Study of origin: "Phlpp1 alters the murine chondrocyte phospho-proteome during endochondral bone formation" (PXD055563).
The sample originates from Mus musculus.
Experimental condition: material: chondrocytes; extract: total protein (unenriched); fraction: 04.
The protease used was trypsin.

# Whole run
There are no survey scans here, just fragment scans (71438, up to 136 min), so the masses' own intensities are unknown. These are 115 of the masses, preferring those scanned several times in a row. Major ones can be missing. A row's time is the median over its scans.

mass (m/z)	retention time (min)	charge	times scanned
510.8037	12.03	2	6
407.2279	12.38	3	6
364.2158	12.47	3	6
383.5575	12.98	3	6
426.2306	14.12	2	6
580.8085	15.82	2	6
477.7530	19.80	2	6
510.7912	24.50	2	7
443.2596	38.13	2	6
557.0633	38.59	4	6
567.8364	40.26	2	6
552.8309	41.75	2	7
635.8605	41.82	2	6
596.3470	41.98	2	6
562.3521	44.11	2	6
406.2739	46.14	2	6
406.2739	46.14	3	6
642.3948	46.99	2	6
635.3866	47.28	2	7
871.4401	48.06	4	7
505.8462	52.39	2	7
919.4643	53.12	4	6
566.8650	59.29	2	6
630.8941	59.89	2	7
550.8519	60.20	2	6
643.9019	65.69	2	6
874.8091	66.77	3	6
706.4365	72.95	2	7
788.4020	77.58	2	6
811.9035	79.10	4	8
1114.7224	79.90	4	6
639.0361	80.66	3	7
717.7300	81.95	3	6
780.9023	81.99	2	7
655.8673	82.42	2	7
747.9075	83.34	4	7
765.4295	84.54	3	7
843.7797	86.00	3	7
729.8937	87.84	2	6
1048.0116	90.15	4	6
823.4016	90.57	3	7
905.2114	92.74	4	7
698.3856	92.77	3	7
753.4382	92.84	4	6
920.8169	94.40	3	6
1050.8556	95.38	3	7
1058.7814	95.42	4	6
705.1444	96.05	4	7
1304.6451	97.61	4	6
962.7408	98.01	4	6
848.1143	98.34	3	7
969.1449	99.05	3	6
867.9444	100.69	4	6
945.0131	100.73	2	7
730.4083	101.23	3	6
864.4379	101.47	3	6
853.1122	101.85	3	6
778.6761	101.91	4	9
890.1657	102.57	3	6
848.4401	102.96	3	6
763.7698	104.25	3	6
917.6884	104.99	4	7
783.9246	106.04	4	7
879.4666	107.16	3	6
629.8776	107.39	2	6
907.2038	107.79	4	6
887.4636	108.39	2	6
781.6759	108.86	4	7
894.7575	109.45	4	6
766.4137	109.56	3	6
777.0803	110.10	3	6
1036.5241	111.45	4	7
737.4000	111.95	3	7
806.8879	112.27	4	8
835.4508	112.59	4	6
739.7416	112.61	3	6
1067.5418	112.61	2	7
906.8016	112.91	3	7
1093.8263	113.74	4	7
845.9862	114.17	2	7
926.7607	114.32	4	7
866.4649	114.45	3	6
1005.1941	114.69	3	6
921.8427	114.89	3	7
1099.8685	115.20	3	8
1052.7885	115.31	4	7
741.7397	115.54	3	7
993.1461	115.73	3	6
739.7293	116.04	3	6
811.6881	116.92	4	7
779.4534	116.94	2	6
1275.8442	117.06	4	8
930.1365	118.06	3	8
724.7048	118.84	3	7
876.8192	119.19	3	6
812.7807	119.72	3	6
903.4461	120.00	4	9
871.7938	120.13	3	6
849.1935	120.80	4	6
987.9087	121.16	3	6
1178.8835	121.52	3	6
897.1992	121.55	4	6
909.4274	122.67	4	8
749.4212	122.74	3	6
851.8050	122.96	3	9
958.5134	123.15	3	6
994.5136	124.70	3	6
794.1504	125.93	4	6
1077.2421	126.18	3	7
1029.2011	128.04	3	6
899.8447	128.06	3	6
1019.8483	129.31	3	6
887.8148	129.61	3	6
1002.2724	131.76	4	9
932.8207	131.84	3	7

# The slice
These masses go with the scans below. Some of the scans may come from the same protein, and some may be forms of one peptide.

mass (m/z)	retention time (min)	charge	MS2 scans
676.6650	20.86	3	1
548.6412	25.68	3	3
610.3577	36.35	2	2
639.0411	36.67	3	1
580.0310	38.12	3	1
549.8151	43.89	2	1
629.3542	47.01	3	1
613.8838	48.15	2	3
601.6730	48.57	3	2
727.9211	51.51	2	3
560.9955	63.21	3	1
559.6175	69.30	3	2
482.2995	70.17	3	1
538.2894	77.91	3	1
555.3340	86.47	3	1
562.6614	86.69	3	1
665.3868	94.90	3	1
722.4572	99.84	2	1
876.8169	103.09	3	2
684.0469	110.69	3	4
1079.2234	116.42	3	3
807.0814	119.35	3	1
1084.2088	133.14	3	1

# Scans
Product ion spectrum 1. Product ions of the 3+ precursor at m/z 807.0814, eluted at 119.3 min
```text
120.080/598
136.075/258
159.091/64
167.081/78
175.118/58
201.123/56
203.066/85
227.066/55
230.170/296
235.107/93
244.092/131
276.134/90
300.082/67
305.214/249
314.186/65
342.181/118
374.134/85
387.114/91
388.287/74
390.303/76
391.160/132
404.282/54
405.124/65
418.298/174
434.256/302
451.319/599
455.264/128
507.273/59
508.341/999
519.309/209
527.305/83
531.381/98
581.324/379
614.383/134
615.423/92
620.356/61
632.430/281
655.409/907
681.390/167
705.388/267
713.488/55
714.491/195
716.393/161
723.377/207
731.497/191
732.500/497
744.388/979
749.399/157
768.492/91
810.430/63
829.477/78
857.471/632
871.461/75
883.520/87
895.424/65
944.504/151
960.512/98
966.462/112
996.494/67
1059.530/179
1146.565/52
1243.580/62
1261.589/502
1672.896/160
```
Fragment assignments:
y1+ +K[+304.2071] 451.319
y2+ +G 508.341
y3+ +F 655.409
y4+ +I 768.492
y5+ +D 883.520
b1+ +[+304.2071]-E 434.256
b2+ +F 581.324
b3+ +Y 744.388
b4+ +L 857.471
b5+ +S 944.504
b6+ +D 1059.530
b7+ +S 1146.565
b8+ +D 1261.589
b8-H2O+ 1243.580
a3+ 716.393
a4+ 829.477
internal LS 201.123
internal SD 203.066
internal QD 244.092
internal FQ 276.134
internal DFQ 391.160
internal SDSD 405.124
F immonium 120.080
Y immonium 136.075
whole tag 305.214
Top candidate: [+304.2071]-EFYLSDSDFQDIFGK[+304.2071], 0.99
From: Villin-like protein (Vill, Q91YD6)

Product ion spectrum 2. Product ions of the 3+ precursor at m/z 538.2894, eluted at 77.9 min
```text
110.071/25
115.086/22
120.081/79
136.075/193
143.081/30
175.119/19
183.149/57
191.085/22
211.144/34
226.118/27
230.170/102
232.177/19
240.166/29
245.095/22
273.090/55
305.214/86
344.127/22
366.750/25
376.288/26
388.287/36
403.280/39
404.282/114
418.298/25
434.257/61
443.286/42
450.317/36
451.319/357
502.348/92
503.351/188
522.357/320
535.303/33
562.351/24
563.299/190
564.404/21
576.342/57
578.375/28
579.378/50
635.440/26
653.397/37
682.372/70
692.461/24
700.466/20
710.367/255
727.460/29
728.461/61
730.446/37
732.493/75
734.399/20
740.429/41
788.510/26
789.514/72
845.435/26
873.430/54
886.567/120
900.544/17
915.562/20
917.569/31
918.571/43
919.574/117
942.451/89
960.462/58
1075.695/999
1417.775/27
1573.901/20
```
Fragment assignments:
y1+ +K[+304.2071] 451.319
y2+ +A 522.357
y3+ +M 653.397
y4+ +S 740.429
b1+ +[+304.2071]-E 434.257
b2+ +E 563.299
b3+ +F 710.367
b4+ +Y 873.430
b5+ +S 960.462
b5-H2O+ 942.451
a2+ 535.303
a3+ 682.372
a4+ 845.435
F immonium 120.081
Y immonium 136.075
whole tag 305.214
Top candidate: [+304.2071]-EEFYSMAK[+304.2071], 0.99
From: Villin-like protein (Vill, Q91YD6)
Further peaks fit a co-eluting peptide: [+304.2071]-VVPQPPLQK[+304.2071] [z=3] - b2+ 503.351, y2+ 579.378, y3+ 692.461, b4+ 728.461, y4+ 789.514, y5+ 886.567

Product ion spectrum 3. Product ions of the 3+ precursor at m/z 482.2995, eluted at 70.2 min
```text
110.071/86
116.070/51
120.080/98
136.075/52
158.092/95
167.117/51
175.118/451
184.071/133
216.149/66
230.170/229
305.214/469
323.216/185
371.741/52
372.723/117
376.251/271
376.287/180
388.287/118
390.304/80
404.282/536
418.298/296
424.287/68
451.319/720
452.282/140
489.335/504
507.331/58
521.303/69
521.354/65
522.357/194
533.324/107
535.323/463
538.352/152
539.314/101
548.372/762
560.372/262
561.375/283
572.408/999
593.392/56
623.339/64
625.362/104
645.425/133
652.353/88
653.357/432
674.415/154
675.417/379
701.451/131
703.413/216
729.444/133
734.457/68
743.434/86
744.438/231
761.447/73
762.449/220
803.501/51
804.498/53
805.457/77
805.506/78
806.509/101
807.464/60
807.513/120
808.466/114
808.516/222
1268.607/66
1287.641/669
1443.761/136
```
Fragment assignments:
y1+ +K[+304.2071] 451.319
y2+ +P 548.372
y3+ +P 645.425
y3++ 323.216
y4++ +P 371.741
y7++ +MPA 521.303
b1+ +[+304.2071]-V 404.282
b2+ +M 535.323
b4+ +PA 703.413
a1+ 376.287
a2+ 507.331
a4+ 675.417
whole tag 305.214
Top candidate: [+304.2071]-VMPAPPPK[+304.2071], 0.99
From: Eukaryotic translation initiation factor 4B (Eif4b, Q8BGD9)

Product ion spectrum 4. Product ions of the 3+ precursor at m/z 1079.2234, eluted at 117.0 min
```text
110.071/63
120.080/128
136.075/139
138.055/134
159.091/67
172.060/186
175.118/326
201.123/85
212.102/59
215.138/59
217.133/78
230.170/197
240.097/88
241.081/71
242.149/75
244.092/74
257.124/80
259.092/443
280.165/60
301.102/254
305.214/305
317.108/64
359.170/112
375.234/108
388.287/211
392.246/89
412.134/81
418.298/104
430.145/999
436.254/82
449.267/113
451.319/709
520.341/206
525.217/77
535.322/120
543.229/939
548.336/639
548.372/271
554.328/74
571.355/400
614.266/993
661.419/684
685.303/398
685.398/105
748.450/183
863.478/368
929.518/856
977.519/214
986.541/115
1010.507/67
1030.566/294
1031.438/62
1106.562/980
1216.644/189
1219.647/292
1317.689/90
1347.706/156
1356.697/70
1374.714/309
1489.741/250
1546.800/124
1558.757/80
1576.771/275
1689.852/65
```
Fragment assignments:
y1+ +R 175.118
y3+ +TV 375.234
y5+ +PV 571.355
y6+ +N 685.398
y8+ +PF 929.518
y9+ +T 1030.566
y10+ +W 1216.644
y11+ +T 1317.689
y12+ +G 1374.714
y13+ +N[+0.9840] 1489.741
y14+ +S 1576.771
y15+ +L 1689.852
b1+ +[+304.2071]-S 392.246
b2+ +G 449.267
b3+ +V 548.336
b4+ +I 661.419
b5+ +S 748.450
b6+ +D 863.478
b7+ +N 977.519
b8+ +E 1106.562
b9+ +L 1219.647
b10+ +Q 1347.706
b12+ +QA 1546.800
y5-NH3+ 554.328
y12-H2O+ 1356.697
y14-H2O+ 1558.757
a3+ 520.341
internal IS 201.123
internal NP 212.102
internal LQ 242.149
internal NE 244.092
internal QQ 257.124
internal SDN 317.108
internal PFN 359.170
F immonium 120.080
W immonium 159.091
whole tag 305.214
Top candidate: [+304.2071]-SGVISDNELQQALSN[+0.9840]GTWTPFNPVTVR, 0.99
From: Programmed cell death protein 6 (Pdcd6, P12815)

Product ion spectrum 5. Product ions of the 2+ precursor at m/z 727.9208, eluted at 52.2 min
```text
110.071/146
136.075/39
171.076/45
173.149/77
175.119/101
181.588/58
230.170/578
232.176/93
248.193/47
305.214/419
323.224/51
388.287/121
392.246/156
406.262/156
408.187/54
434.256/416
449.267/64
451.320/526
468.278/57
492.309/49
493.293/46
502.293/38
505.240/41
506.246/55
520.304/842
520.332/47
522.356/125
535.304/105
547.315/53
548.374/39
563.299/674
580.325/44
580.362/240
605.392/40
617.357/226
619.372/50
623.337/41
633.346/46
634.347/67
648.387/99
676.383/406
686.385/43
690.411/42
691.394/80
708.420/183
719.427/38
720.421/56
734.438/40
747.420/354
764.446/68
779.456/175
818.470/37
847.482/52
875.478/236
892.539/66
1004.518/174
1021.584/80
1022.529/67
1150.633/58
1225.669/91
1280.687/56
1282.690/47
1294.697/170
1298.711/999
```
Fragment assignments:
y1+ +K[+304.2071] 451.320
y2+ +E 580.362
y3+ +Q 708.420
y4+ +A 779.456
y5+ +L 892.539
y6+ +E 1021.584
b1+ +[+304.2071]-E 434.256
b2+ +E 563.299
b3+ +L 676.383
b4+ +A 747.420
b5+ +Q 875.478
b6+ +E 1004.518
y3-H2O+ 690.411
y3-NH3+ 691.394
y6-H2O++ 502.293
a1+ 406.262
a2+ 535.304
a3+ 648.387
a4+ 719.427
a5+ 847.482
whole tag 305.214
Top candidate: [+304.2071]-EELAQEK[+304.2071], 0.99
From: Bromodomain-containing protein 3 (Brd3, Q8K2F0) (or a close relative)

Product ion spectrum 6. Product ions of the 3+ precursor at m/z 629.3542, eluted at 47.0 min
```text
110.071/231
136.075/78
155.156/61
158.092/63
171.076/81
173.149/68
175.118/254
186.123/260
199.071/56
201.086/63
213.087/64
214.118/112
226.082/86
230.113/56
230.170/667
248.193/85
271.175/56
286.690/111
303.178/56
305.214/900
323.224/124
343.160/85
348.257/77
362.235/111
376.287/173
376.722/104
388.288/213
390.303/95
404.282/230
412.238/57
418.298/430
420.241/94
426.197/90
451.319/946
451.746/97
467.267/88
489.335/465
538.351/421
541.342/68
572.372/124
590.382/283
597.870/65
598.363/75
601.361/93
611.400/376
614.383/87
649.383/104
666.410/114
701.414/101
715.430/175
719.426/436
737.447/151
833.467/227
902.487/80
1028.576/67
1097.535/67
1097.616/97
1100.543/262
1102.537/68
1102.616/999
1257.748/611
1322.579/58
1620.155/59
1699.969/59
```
Fragment assignments:
y1+ +K[+304.2071] 451.319
y2+ +S 538.351
y3+ +Q 666.410
y4+ +A 737.447
b1+ +[+304.2071]-I 418.298
b2+ +A 489.335
b3+ +T 590.382
b4+ +E 719.426
b5+ +N 833.467
y3-NH3+ 649.383
b3-H2O+ 572.372
b4-H2O+ 701.414
b6-H2O+ 902.487
a1+ 390.303
whole tag 305.214
Top candidate: [+304.2071]-IATENSTQAQSK[+304.2071], 0.99
From: Interferon-stimulated 20 kDa exonuclease-like 2 (Isg20l2, Q3U1G5)

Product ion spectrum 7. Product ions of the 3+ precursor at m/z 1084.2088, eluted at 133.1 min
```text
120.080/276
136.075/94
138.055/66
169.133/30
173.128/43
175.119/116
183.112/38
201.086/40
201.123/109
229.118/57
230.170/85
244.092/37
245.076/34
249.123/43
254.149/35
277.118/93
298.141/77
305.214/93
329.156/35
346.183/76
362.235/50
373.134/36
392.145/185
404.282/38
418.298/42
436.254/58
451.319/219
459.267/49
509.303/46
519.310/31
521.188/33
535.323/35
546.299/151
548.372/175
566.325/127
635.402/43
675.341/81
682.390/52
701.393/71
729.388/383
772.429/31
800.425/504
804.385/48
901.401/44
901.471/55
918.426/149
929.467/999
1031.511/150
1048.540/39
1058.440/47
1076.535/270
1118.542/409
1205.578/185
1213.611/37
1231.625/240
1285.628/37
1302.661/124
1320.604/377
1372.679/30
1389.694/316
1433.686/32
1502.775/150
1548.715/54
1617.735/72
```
Fragment assignments:
y1+ +R 175.119
y3+ +GN 346.183
y4+ +L 459.267
y5+ +S 546.299
y6+ +E 675.341
y7+ +E 804.385
y8+ +N 918.426
y9+ +L 1031.511
y10+ +S 1118.542
y11+ +L 1231.625
y12+ +A 1302.661
y13+ +S 1389.694
y14+ +L 1502.775
b1+ +[+304.2071]-G 362.235
b2+ +F 509.303
b3+ +G 566.325
b4+ +Y 729.388
b5+ +A 800.425
b6+ +E 929.467
b7+ +F 1076.535
b8+ +E 1205.578
b9+ +D 1320.604
b10+ +L 1433.686
b11+ +D 1548.715
y3-NH3+ 329.156
y8-NH3+ 901.401
y11-H2O+ 1213.611
y12-NH3+ 1285.628
y13-NH3+ 1372.679
b12-H2O+ 1617.735
a4+ 701.393
a5+ 772.429
a6+ 901.471
a7+ 1048.540
internal SL-CO 173.128
internal SL-H2O 183.112
internal AE 201.086
internal SL 201.123
internal DL 229.118
internal NE 244.092
internal ED 245.076
internal EF-CO 249.123
internal EF 277.118
internal NEE 373.134
internal FED 392.145
internal EFED 521.188
F immonium 120.080
Y immonium 136.075
whole tag 305.214
Top candidate: [+304.2071]-GFGYAEFEDLDSLLSALSLNEESLGNR, 0.99
From: Eukaryotic translation initiation factor 4B (Eif4b, Q8BGD9)

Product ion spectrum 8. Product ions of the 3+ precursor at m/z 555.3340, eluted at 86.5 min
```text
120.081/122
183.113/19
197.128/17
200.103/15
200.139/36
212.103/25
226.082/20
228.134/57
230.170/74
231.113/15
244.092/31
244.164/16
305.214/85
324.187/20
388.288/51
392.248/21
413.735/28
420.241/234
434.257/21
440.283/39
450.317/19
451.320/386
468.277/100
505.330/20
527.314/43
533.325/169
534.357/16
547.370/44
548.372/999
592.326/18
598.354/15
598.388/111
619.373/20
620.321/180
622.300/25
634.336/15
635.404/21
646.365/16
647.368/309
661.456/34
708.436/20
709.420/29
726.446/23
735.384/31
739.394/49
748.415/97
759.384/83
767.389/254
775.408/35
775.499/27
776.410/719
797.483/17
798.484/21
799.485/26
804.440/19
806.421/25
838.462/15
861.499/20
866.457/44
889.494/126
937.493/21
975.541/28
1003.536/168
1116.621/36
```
Fragment assignments:
y1+ +K[+304.2071] 451.320
y2+ +P 548.372
y3+ +L 661.456
y4+ +N 775.499
b1+ +[+304.2071]-D 420.241
b2+ +I 533.325
b3+ +N 647.368
b4+ +E 776.410
b5+ +L 889.494
b6+ +N 1003.536
b7+ +L 1116.621
b4-NH3+ 759.384
a1+ 392.248
a2+ 505.330
a3+ 619.373
a4+ 748.415
a5+ 861.499
a6+ 975.541
internal IN-CO 200.139
internal NE-H2O 226.082
internal IN 228.134
internal NE 244.092
whole tag 305.214
Top candidate: [+304.2071]-DINELNLPK[+304.2071], 0.99
From: NEDD8-conjugating enzyme Ubc12 (Ube2m, P61082)
Further peaks fit a co-eluting peptide: [+304.2071]-EGEFVAQFK[+304.2071] [z=3] - y2+ 598.388, b3+ 620.321, y3+ 726.446, b4+ 767.389, y4+ 797.483, b5+ 866.457, b6+ 937.493

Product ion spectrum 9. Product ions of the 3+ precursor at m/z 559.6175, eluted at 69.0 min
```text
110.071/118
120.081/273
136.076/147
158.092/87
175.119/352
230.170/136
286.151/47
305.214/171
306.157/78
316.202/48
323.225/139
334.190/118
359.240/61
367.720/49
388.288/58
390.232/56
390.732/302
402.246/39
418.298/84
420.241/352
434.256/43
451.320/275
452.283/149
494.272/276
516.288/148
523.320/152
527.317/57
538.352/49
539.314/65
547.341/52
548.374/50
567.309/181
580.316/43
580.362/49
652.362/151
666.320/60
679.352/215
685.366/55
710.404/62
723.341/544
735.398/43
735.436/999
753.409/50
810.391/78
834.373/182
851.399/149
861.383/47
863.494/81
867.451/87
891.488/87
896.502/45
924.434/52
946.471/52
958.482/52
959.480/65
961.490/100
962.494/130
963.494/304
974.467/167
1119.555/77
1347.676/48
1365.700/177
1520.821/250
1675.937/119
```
Fragment assignments:
y1+ +R 175.119
y3+ +VQ 402.246
y4+ +N 516.288
y5+ +Y 679.352
y6+ +M 810.391
y7+ +N 924.434
b1+ +[+304.2071]-F 452.283
b2+ +A 523.320
b3+ +E 652.362
b4+ +T 753.409
b5+ +N 867.451
y1-NH3+ 158.092
y2-NH3+ 286.151
b4-H2O+ 735.398
F immonium 120.081
Y immonium 136.076
whole tag 305.214
Top candidate: [+304.2071]-FAETNMYNVQR, 0.99
From: Villin-like protein (Vill, Q91YD6)

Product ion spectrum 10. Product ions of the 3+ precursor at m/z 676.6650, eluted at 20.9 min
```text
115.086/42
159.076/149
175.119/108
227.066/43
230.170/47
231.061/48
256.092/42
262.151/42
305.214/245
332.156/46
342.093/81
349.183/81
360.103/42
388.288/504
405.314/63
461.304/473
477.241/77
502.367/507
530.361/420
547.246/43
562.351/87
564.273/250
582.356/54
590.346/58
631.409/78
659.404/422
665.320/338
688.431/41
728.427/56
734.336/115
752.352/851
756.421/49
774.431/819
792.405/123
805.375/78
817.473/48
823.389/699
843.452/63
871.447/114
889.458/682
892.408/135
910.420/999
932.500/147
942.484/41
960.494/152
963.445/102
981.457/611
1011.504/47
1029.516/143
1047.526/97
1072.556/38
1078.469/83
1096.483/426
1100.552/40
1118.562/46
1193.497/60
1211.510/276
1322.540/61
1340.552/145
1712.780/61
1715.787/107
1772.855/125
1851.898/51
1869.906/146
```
Fragment assignments:
y1+ +R 175.119
y2+ +S 262.151
y3+ +S 349.183
y4+ +Q 477.241
y5+ +S 564.273
y6+ +T 665.320
y7+ +S 752.352
y8+ +A 823.389
y9+ +S 910.420
y10+ +A 981.457
y11+ +D 1096.483
y12+ +D 1211.510
y13+ +E 1340.552
y14+ +K[+304.2071] 1772.855
y15+ +P 1869.906
b2+ +SA 159.076
b4+ +PK[+304.2071] 688.431
b5+ +E 817.473
b6+ +D 932.500
b7+ +D 1047.526
b8+ +A 1118.562
y3-NH3+ 332.156
y5-NH3+ 547.246
y7-H2O+ 734.336
y8-H2O+ 805.375
y9-H2O+ 892.408
y10-H2O+ 963.445
y11-H2O+ 1078.469
y12-H2O+ 1193.497
y13-H2O+ 1322.540
y15-H2O+ 1851.898
b7-H2O+ 1029.516
b8-H2O+ 1100.552
internal DD 231.061
internal EDD-H2O 342.093
internal EDD 360.103
internal PK[+304.2071]-CO 502.367
internal PK[+304.2071] 530.361
internal K[+304.2071]E 562.351
internal PK[+304.2071]E 659.404
internal PK[+304.2071]ED 774.431
internal K[+304.2071]EDD 792.405
internal PK[+304.2071]EDD 889.458
internal PK[+304.2071]EDDA 960.494
whole tag 305.214
Top candidate: SAPK[+304.2071]EDDASASTSQSSR, 0.99
From: Eukaryotic translation initiation factor 4B (Eif4b, Q8BGD9)

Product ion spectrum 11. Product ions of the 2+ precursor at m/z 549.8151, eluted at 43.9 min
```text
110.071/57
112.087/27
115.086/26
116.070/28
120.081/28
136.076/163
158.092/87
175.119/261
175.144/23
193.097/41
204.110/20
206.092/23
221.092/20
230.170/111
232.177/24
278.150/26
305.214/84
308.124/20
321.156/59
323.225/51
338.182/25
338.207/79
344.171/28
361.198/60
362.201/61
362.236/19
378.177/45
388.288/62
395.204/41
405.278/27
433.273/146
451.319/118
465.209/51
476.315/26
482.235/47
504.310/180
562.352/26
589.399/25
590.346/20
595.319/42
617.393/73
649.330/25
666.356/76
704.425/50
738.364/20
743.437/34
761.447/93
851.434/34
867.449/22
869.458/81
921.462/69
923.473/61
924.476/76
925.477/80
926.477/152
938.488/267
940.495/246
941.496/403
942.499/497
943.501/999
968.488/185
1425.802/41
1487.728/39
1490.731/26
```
Fragment assignments:
y1+ +R 175.119
y2+ +Y 338.182
y3+ +G 395.204
y4+ +S 482.235
y5+ +L 595.319
y6+ +A 666.356
b1+ +[+304.2071]-Q 433.273
b2+ +A 504.310
b3+ +L 617.393
b4+ +S 704.425
b5+ +G 761.447
y1-NH3+ 158.092
y2-NH3+ 321.156
y3-NH3+ 378.177
y4-NH3+ 465.209
y6-NH3+ 649.330
b5-H2O+ 743.437
a1+ 405.278
a2+ 476.315
a3+ 589.399
internal SGY 308.124
R-NH3 immonium 112.087
Y immonium 136.076
whole tag 305.214
Top candidate: [+304.2071]-QALSGYR, 0.99
From: a variant or close relative of Programmed cell death protein 6 (Pdcd6, P12815)

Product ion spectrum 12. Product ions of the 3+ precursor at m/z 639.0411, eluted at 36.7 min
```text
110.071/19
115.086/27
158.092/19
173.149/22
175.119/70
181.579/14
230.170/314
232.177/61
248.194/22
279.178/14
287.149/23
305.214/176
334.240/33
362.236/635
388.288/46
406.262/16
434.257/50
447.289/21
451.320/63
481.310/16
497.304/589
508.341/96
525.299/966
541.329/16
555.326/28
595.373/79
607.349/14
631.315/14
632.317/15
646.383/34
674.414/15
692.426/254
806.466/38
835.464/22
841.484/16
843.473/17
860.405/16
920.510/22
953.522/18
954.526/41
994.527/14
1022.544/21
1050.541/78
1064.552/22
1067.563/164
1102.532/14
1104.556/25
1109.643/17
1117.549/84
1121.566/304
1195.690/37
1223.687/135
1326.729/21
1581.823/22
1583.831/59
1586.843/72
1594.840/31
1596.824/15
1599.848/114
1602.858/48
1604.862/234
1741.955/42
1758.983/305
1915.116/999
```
Fragment assignments:
y1+ +K[+304.2071] 451.320
y2+ +G 508.341
y3+ +S 595.373
y4+ +P 692.426
y5+ +N 806.466
y6+ +N 920.510
b1+ +[+304.2071]-E 434.257
b4+ +K[+304.2071]EN 1109.643
b4++ 555.326
b5+ +N 1223.687
y4-H2O+ 674.414
a1+ 406.262
a5+ 1195.690
prec+ 1915.116
whole tag 305.214
Top candidate: [+304.2071]-EK[+304.2071]ENNPSGK[+304.2071], 0.90
From: Lysine-specific demethylase 2A (Kdm2a, P59997)

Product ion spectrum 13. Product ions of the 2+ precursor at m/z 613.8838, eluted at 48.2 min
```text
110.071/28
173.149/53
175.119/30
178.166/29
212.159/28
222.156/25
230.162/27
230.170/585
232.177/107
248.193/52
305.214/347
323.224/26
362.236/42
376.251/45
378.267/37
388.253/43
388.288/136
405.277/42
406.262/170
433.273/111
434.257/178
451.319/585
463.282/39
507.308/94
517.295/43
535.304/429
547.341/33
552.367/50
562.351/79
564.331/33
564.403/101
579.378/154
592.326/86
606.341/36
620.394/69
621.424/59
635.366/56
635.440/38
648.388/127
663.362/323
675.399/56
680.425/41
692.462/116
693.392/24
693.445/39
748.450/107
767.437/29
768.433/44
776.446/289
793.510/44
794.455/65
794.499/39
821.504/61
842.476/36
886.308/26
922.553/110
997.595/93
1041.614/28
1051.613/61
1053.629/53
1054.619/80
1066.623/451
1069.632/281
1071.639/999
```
Fragment assignments: no ion series assigned
Top candidate: unidentified

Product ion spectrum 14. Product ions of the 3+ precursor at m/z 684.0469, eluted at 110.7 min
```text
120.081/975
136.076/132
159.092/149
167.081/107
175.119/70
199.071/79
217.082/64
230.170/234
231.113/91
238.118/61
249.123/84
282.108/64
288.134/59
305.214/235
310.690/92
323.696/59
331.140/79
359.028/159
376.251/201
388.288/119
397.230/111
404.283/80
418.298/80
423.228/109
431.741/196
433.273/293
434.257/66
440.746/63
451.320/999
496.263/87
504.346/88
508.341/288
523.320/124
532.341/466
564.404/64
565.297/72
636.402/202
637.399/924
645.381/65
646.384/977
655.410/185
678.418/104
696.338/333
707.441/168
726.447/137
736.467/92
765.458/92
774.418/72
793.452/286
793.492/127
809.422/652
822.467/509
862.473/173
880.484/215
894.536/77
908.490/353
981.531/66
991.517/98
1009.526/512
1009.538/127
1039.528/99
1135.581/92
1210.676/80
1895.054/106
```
Fragment assignments:
y1+ +K[+304.2071] 451.320
y2+ +W 637.399
y3+ +V 736.467
y4+ +G 793.492
y5+ +T 894.536
b1+ +[+304.2071]-A 376.251
b2+ +G 433.273
b3+ +V 532.341
b4+ +N 646.384
b5+ +F 793.452
b6+ +S 880.484
b7+ +E 1009.526
y2-NH3++ 310.690
b6-H2O+ 862.473
b7-H2O+ 991.517
a3+ 504.346
a5+ 765.458
a7+ 981.531
internal SE-H2O 199.071
internal SE 217.082
internal FT-H2O 231.113
internal FT 249.123
F immonium 120.081
W immonium 159.092
whole tag 305.214
Top candidate: [+304.2071]-AGVNFSEFTGVWK[+304.2071], 0.99
From: Programmed cell death protein 6 (Pdcd6, P12815)
Further peaks fit a co-eluting peptide: [+304.2071]-EMMLVTSGAVAFGK[+304.2071] [z=3] - y2+ 508.341, b2+ 565.297, y3+ 655.410, b3+ 696.338, y4+ 726.447, b4+ 809.422, b5+ 908.490, b6+ 1009.538

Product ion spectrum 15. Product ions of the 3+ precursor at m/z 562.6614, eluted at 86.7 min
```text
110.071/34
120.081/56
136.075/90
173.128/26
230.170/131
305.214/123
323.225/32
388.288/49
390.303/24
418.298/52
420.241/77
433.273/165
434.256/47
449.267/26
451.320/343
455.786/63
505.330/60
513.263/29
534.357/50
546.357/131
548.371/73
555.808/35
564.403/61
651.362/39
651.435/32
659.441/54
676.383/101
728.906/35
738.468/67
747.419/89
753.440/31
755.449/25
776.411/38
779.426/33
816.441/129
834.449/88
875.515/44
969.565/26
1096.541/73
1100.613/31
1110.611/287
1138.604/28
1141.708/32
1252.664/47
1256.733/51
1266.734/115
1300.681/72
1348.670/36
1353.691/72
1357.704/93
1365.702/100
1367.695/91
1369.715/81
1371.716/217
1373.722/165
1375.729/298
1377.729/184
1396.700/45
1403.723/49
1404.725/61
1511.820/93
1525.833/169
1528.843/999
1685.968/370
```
Fragment assignments: no ion series assigned
Top candidate: no reliable match

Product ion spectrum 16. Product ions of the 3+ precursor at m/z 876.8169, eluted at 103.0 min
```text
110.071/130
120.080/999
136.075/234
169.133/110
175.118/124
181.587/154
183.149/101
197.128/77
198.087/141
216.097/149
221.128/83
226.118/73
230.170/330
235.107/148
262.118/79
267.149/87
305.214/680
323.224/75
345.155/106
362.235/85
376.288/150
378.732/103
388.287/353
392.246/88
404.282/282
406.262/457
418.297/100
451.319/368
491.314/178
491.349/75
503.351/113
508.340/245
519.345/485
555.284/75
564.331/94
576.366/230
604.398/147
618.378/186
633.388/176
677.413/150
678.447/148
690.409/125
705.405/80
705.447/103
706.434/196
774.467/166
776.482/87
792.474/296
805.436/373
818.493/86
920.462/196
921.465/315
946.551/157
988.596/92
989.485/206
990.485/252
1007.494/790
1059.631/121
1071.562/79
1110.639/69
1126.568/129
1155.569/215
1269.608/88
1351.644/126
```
Fragment assignments:
y1+ +K[+304.2071] 451.319
y2+ +G 508.340
y4+ +GL 678.447
y7+ +DYD 1071.562
b1+ +[+304.2071]-S 392.246
b2+ +V 491.314
b3+ +L 604.398
b4+ +T 705.447
b5+ +S 792.474
b7+ +PV 988.596
b8+ +A 1059.631
b5-H2O+ 774.467
Y immonium 136.075
whole tag 305.214
Top candidate: [+304.2071]-SVLTSPVAN[+0.9840]GVNLDYDGLGK[+304.2071], 0.70; or [+304.2071]-SVLTSPVANGVN[+0.9840]LDYDGLGK[+304.2071], 0.20
From: Lysine-specific demethylase 2A (Kdm2a, P59997)

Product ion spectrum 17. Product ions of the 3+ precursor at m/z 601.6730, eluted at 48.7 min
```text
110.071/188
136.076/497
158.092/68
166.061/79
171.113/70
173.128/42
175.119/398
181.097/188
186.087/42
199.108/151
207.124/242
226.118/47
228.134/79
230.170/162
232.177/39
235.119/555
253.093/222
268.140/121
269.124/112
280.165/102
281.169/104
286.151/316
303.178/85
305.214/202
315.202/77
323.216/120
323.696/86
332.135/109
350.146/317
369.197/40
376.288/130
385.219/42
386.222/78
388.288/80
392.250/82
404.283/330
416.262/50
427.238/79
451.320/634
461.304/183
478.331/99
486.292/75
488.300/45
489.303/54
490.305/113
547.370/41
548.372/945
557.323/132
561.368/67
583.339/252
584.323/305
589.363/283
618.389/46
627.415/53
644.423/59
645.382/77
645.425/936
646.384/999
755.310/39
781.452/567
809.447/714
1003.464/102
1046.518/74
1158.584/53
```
Fragment assignments:
y1+ +K[+304.2071] 451.320
y2+ +P 548.372
y3+ +P 645.425
y3++ 323.216
b1+ +[+304.2071]-V 404.283
b2+ +G 461.304
b3+ +Q 589.363
b4+ +G 646.384
b5+ +Y 809.447
b8+ +PHD 1158.584
y3-H2O+ 627.415
a1+ 376.288
a3+ 561.368
a4+ 618.389
a5+ 781.452
internal GQ-CO 158.092
internal GQ 186.087
internal PH-CO 207.124
internal PH 235.119
internal HD 253.093
internal PHD 350.146
H immonium 110.071
Y immonium 136.076
whole tag 305.214
Top candidate: [+304.2071]-VGQGYPHDPPK[+304.2071], 0.99
From: NEDD8-conjugating enzyme Ubc12 (Ube2m, P61082)

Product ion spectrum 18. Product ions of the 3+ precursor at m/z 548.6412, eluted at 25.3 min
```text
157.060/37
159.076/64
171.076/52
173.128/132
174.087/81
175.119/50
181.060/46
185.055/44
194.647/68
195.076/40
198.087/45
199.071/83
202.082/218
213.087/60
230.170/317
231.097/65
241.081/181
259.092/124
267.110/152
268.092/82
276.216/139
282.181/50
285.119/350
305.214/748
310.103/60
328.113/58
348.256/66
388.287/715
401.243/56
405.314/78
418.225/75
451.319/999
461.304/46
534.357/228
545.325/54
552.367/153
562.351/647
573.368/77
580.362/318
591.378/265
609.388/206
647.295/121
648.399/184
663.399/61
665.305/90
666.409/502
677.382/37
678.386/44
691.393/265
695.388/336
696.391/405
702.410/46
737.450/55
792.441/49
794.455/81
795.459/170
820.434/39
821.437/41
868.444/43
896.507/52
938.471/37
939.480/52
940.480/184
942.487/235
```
Fragment assignments:
y1+ +K[+304.2071] 451.319
y2+ +T 552.367
y3+ +G 609.388
y4+ +G 666.409
y5+ +A 737.450
b2+ +K[+304.2071]E 562.351
b3+ +E 691.393
b4+ +E 820.434
y3-H2O+ 591.378
y4-H2O+ 648.399
b2-NH3+ 545.325
a1+ 405.314
a2+ 534.357
a3+ 663.399
a4+ 792.441
whole tag 305.214
b4+ 13C 821.437
Top candidate: K[+304.2071]EEESAGGTK[+304.2071], 0.95
From: NEDD8-conjugating enzyme Ubc12 (Ube2m, P61082)

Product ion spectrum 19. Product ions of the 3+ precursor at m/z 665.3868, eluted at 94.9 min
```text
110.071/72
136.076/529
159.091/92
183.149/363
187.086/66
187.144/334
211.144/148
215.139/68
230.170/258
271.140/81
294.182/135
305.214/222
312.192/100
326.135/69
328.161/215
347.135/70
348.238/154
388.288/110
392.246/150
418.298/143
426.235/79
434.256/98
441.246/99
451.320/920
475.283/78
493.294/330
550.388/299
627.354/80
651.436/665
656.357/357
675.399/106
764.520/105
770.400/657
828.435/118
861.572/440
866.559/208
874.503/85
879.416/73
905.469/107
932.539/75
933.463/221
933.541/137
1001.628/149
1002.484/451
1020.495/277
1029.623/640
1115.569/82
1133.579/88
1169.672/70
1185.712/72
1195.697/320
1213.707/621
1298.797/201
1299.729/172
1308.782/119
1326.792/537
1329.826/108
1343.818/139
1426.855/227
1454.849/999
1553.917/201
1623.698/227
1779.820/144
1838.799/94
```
Fragment assignments:
y1+ +K[+304.2071] 451.320
y2+ +V 550.388
y3+ +T 651.436
y4+ +I 764.520
y5+ +P 861.572
b1+ +[+304.2071]-S 392.246
b2+ +T 493.294
b3+ +Y 656.357
b4+ +N 770.400
b5+ +Y 933.463
b6+ +S 1020.495
b7+ +L 1133.579
b2-H2O+ 475.283
b6-H2O+ 1002.484
b7-H2O+ 1115.569
a5+ 905.469
internal PIT-H2O 294.182
internal PIT 312.192
Y immonium 136.076
whole tag 305.214
Top candidate: [+304.2071]-STYNYSLPITVK[+304.2071], 0.99
From: General transcription factor 3C polypeptide 5 (Gtf3c5, Q8R2T8)

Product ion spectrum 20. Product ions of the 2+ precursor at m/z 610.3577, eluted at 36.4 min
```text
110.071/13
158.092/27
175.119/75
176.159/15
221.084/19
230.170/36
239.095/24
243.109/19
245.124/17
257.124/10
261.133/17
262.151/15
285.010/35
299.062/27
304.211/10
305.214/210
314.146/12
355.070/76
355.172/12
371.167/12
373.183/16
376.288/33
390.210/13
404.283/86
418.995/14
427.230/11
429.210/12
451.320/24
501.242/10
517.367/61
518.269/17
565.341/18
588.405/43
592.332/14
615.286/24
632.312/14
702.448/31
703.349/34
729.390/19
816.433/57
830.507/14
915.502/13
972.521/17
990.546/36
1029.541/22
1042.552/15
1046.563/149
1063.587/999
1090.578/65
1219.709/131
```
Fragment assignments:
y1+ +R 175.119
y2+ +S 262.151
y3+ +Q 390.210
y4+ +Q 518.269
y5+ +N 632.312
y6+ +A 703.349
y7+ +I 816.433
b1+ +[+304.2071]-V 404.283
b2+ +I 517.367
b3+ +A 588.405
b4+ +N 702.448
b5+ +Q 830.507
y1-NH3+ 158.092
y2-NH3+ 245.124
y3-NH3+ 373.183
y4-NH3+ 501.242
y5-NH3+ 615.286
a1+ 376.288
prec+ 1219.709
internal ANQ 314.146
internal NQQ 371.167
internal IANQ 427.230
whole tag 305.214
Top candidate: [+304.2071]-VIANQQSR, 0.99
From: 55 kDa erythrocyte membrane protein (Mpp1, P70290)

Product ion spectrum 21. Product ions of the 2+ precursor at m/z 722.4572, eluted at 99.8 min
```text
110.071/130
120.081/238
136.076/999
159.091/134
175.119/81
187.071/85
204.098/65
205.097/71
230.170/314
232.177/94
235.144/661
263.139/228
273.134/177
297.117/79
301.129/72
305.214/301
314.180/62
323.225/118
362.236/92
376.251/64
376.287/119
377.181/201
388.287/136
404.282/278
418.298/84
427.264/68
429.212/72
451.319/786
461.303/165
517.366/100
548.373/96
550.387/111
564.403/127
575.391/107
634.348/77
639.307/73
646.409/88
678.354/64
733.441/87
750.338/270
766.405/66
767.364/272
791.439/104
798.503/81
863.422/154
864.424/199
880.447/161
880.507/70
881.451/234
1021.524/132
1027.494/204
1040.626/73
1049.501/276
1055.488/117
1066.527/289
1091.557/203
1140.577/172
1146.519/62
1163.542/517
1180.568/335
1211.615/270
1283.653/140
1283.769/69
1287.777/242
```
Fragment assignments:
y1+ +K[+304.2071] 451.319
y2+ +I 564.403
y4+ +SF 798.503
y6+ +IE 1040.626
b1+ +[+304.2071]-V 404.282
b2+ +I 517.366
b3+ +E 646.409
b4+ +S 733.441
b5+ +F 880.507
a1+ 376.287
F immonium 120.081
whole tag 305.214
Top candidate: [+304.2071]-VIESFIK[+304.2071], 0.99
From: Retinoblastoma-associated protein (Rb1, P13405)

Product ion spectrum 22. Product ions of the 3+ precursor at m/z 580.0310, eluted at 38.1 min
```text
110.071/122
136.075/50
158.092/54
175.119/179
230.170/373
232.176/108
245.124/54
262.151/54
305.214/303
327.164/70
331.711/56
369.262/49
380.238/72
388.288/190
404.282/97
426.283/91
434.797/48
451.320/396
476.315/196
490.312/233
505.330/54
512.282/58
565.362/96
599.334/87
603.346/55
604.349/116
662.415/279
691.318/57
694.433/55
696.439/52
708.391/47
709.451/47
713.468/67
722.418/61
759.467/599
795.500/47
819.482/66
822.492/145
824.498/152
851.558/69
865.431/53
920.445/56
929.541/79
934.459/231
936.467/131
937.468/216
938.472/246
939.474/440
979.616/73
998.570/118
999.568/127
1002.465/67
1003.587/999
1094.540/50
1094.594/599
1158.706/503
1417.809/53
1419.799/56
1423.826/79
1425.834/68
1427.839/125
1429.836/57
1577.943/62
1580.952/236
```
Fragment assignments:
y1+ +K[+304.2071] 451.320
y2+ +N 565.362
y3+ +P 662.415
y3++ 331.711
y4+ +P 759.467
y4++ 380.238
b1++ +[+304.2071]-K[+304.2071] 369.262
b2+ +N 851.558
b2++ 426.283
b3+ +Q 979.616
b3++ 490.312
whole tag 305.214
Top candidate: [+304.2071]-K[+304.2071]NQPPNK[+304.2071], 0.99
From: Interferon-stimulated 20 kDa exonuclease-like 2 (Isg20l2, Q3U1G5)

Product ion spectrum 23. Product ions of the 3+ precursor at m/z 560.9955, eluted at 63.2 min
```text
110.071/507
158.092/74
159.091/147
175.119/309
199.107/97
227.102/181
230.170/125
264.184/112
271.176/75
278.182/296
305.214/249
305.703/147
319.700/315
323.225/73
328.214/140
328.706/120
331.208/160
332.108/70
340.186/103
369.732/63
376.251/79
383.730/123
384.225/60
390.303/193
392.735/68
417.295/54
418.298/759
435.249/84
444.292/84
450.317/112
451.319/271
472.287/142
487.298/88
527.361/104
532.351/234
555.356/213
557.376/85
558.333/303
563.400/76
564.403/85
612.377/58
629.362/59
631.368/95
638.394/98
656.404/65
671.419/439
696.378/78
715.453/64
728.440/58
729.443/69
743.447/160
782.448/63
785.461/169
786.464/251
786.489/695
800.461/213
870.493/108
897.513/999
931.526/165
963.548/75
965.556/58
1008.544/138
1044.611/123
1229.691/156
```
Fragment assignments:
y1+ +R 175.119
y4+ +AQL 487.298
y5+ +A 558.333
y6+ +L 671.419
y7+ +E 800.461
y8+ +P 897.513
b1+ +[+304.2071]-L 418.298
b2+ +H 555.356
b2++ 278.182
b3+ +T 656.404
b3++ 328.706
b4++ +Q 392.735
y1-NH3+ 158.092
y2-NH3+ 271.176
y7-H2O+ 782.448
y9-NH3+ 1008.544
b3-H2O+ 638.394
b3-H2O++ 319.700
b4-H2O++ 383.730
b4-NH3++ 384.225
a1+ 390.303
a2+ 527.361
internal PE-CO 199.107
internal PE 227.102
internal PEL 340.186
H immonium 110.071
whole tag 305.214
Top candidate: [+304.2071]-LHTQPELAAQLR, 0.99
From: Villin-like protein (Vill, Q91YD6)

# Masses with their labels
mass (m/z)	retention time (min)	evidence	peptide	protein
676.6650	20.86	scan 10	SAPK[+304.2071]EDDASASTSQSSR	Eif4b
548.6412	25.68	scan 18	K[+304.2071]EEESAGGTK[+304.2071]	Ube2m
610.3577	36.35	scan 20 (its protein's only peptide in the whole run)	[+304.2071]-VIANQQSR	Mpp1 (rests on one peptide)
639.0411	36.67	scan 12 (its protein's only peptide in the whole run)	[+304.2071]-EK[+304.2071]ENNPSGK[+304.2071]	Kdm2a (rests on one peptide)
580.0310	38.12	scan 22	[+304.2071]-K[+304.2071]NQPPNK[+304.2071]	Isg20l2
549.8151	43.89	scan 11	[+304.2071]-QALSGYR	a variant or close relative of Pdcd6
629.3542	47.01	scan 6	[+304.2071]-IATENSTQAQSK[+304.2071]	Isg20l2
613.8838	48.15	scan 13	unassigned	-
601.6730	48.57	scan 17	[+304.2071]-VGQGYPHDPPK[+304.2071]	Ube2m
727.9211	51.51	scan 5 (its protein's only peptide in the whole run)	[+304.2071]-EELAQEK[+304.2071]	Brd3 (or a close relative) (rests on one peptide)
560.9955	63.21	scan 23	[+304.2071]-LHTQPELAAQLR	Vill
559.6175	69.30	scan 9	[+304.2071]-FAETNMYNVQR	Vill
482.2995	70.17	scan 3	[+304.2071]-VMPAPPPK[+304.2071]	Eif4b
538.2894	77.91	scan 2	[+304.2071]-EEFYSMAK[+304.2071]	Vill
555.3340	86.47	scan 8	[+304.2071]-DINELNLPK[+304.2071]	Ube2m
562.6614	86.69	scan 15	unassigned	-
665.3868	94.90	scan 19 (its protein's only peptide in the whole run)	[+304.2071]-STYNYSLPITVK[+304.2071]	Gtf3c5 (rests on one peptide)
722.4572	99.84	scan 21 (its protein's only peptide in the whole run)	[+304.2071]-VIESFIK[+304.2071]	Rb1 (rests on one peptide)
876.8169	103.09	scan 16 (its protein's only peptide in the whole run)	[+304.2071]-SVLTSPVAN[+0.9840]GVNLDYDGLGK[+304.2071] (uncertain)	Kdm2a (rests on one peptide)
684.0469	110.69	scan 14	[+304.2071]-AGVNFSEFTGVWK[+304.2071]	Pdcd6
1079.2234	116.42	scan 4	[+304.2071]-SGVISDNELQQALSN[+0.9840]GTWTPFNPVTVR	Pdcd6
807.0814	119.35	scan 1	[+304.2071]-EFYLSDSDFQDIFGK[+304.2071]	Vill
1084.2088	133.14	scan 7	[+304.2071]-GFGYAEFEDLDSLLSALSLNEESLGNR	Eif4b

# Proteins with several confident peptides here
- Scans 1, 2, 9 and 23: 4 peptides of Villin-like protein (Vill, Q91YD6). These scans cover residues 128-138, 373-384, 822-836 and 839-846 of its 859 residues.
- Scans 3, 7 and 10: 3 peptides of Eukaryotic translation initiation factor 4B (Eif4b, Q8BGD9). These scans cover residues 138-164, 340-356 and 473-480 of its 611 residues.
- Scans 4, 11 and 14: 3 peptides of Programmed cell death protein 6 (Pdcd6, P12815) or of its close relatives.
- Scans 6 and 22: 2 peptides of Interferon-stimulated 20 kDa exonuclease-like 2 (Isg20l2, Q3U1G5). These scans cover residues 43-49 and 146-157 of its 368 residues.
- Scans 8, 17 and 18: 3 peptides of NEDD8-conjugating enzyme Ubc12 (Ube2m, P61082). These scans cover residues 12-21, 37-45 and 82-92 of its 183 residues.
- Scans 12 and 16: 2 peptides of Lysine-specific demethylase 2A (Kdm2a, P59997). These scans cover residues 390-409 and 775-783 of its 1161 residues.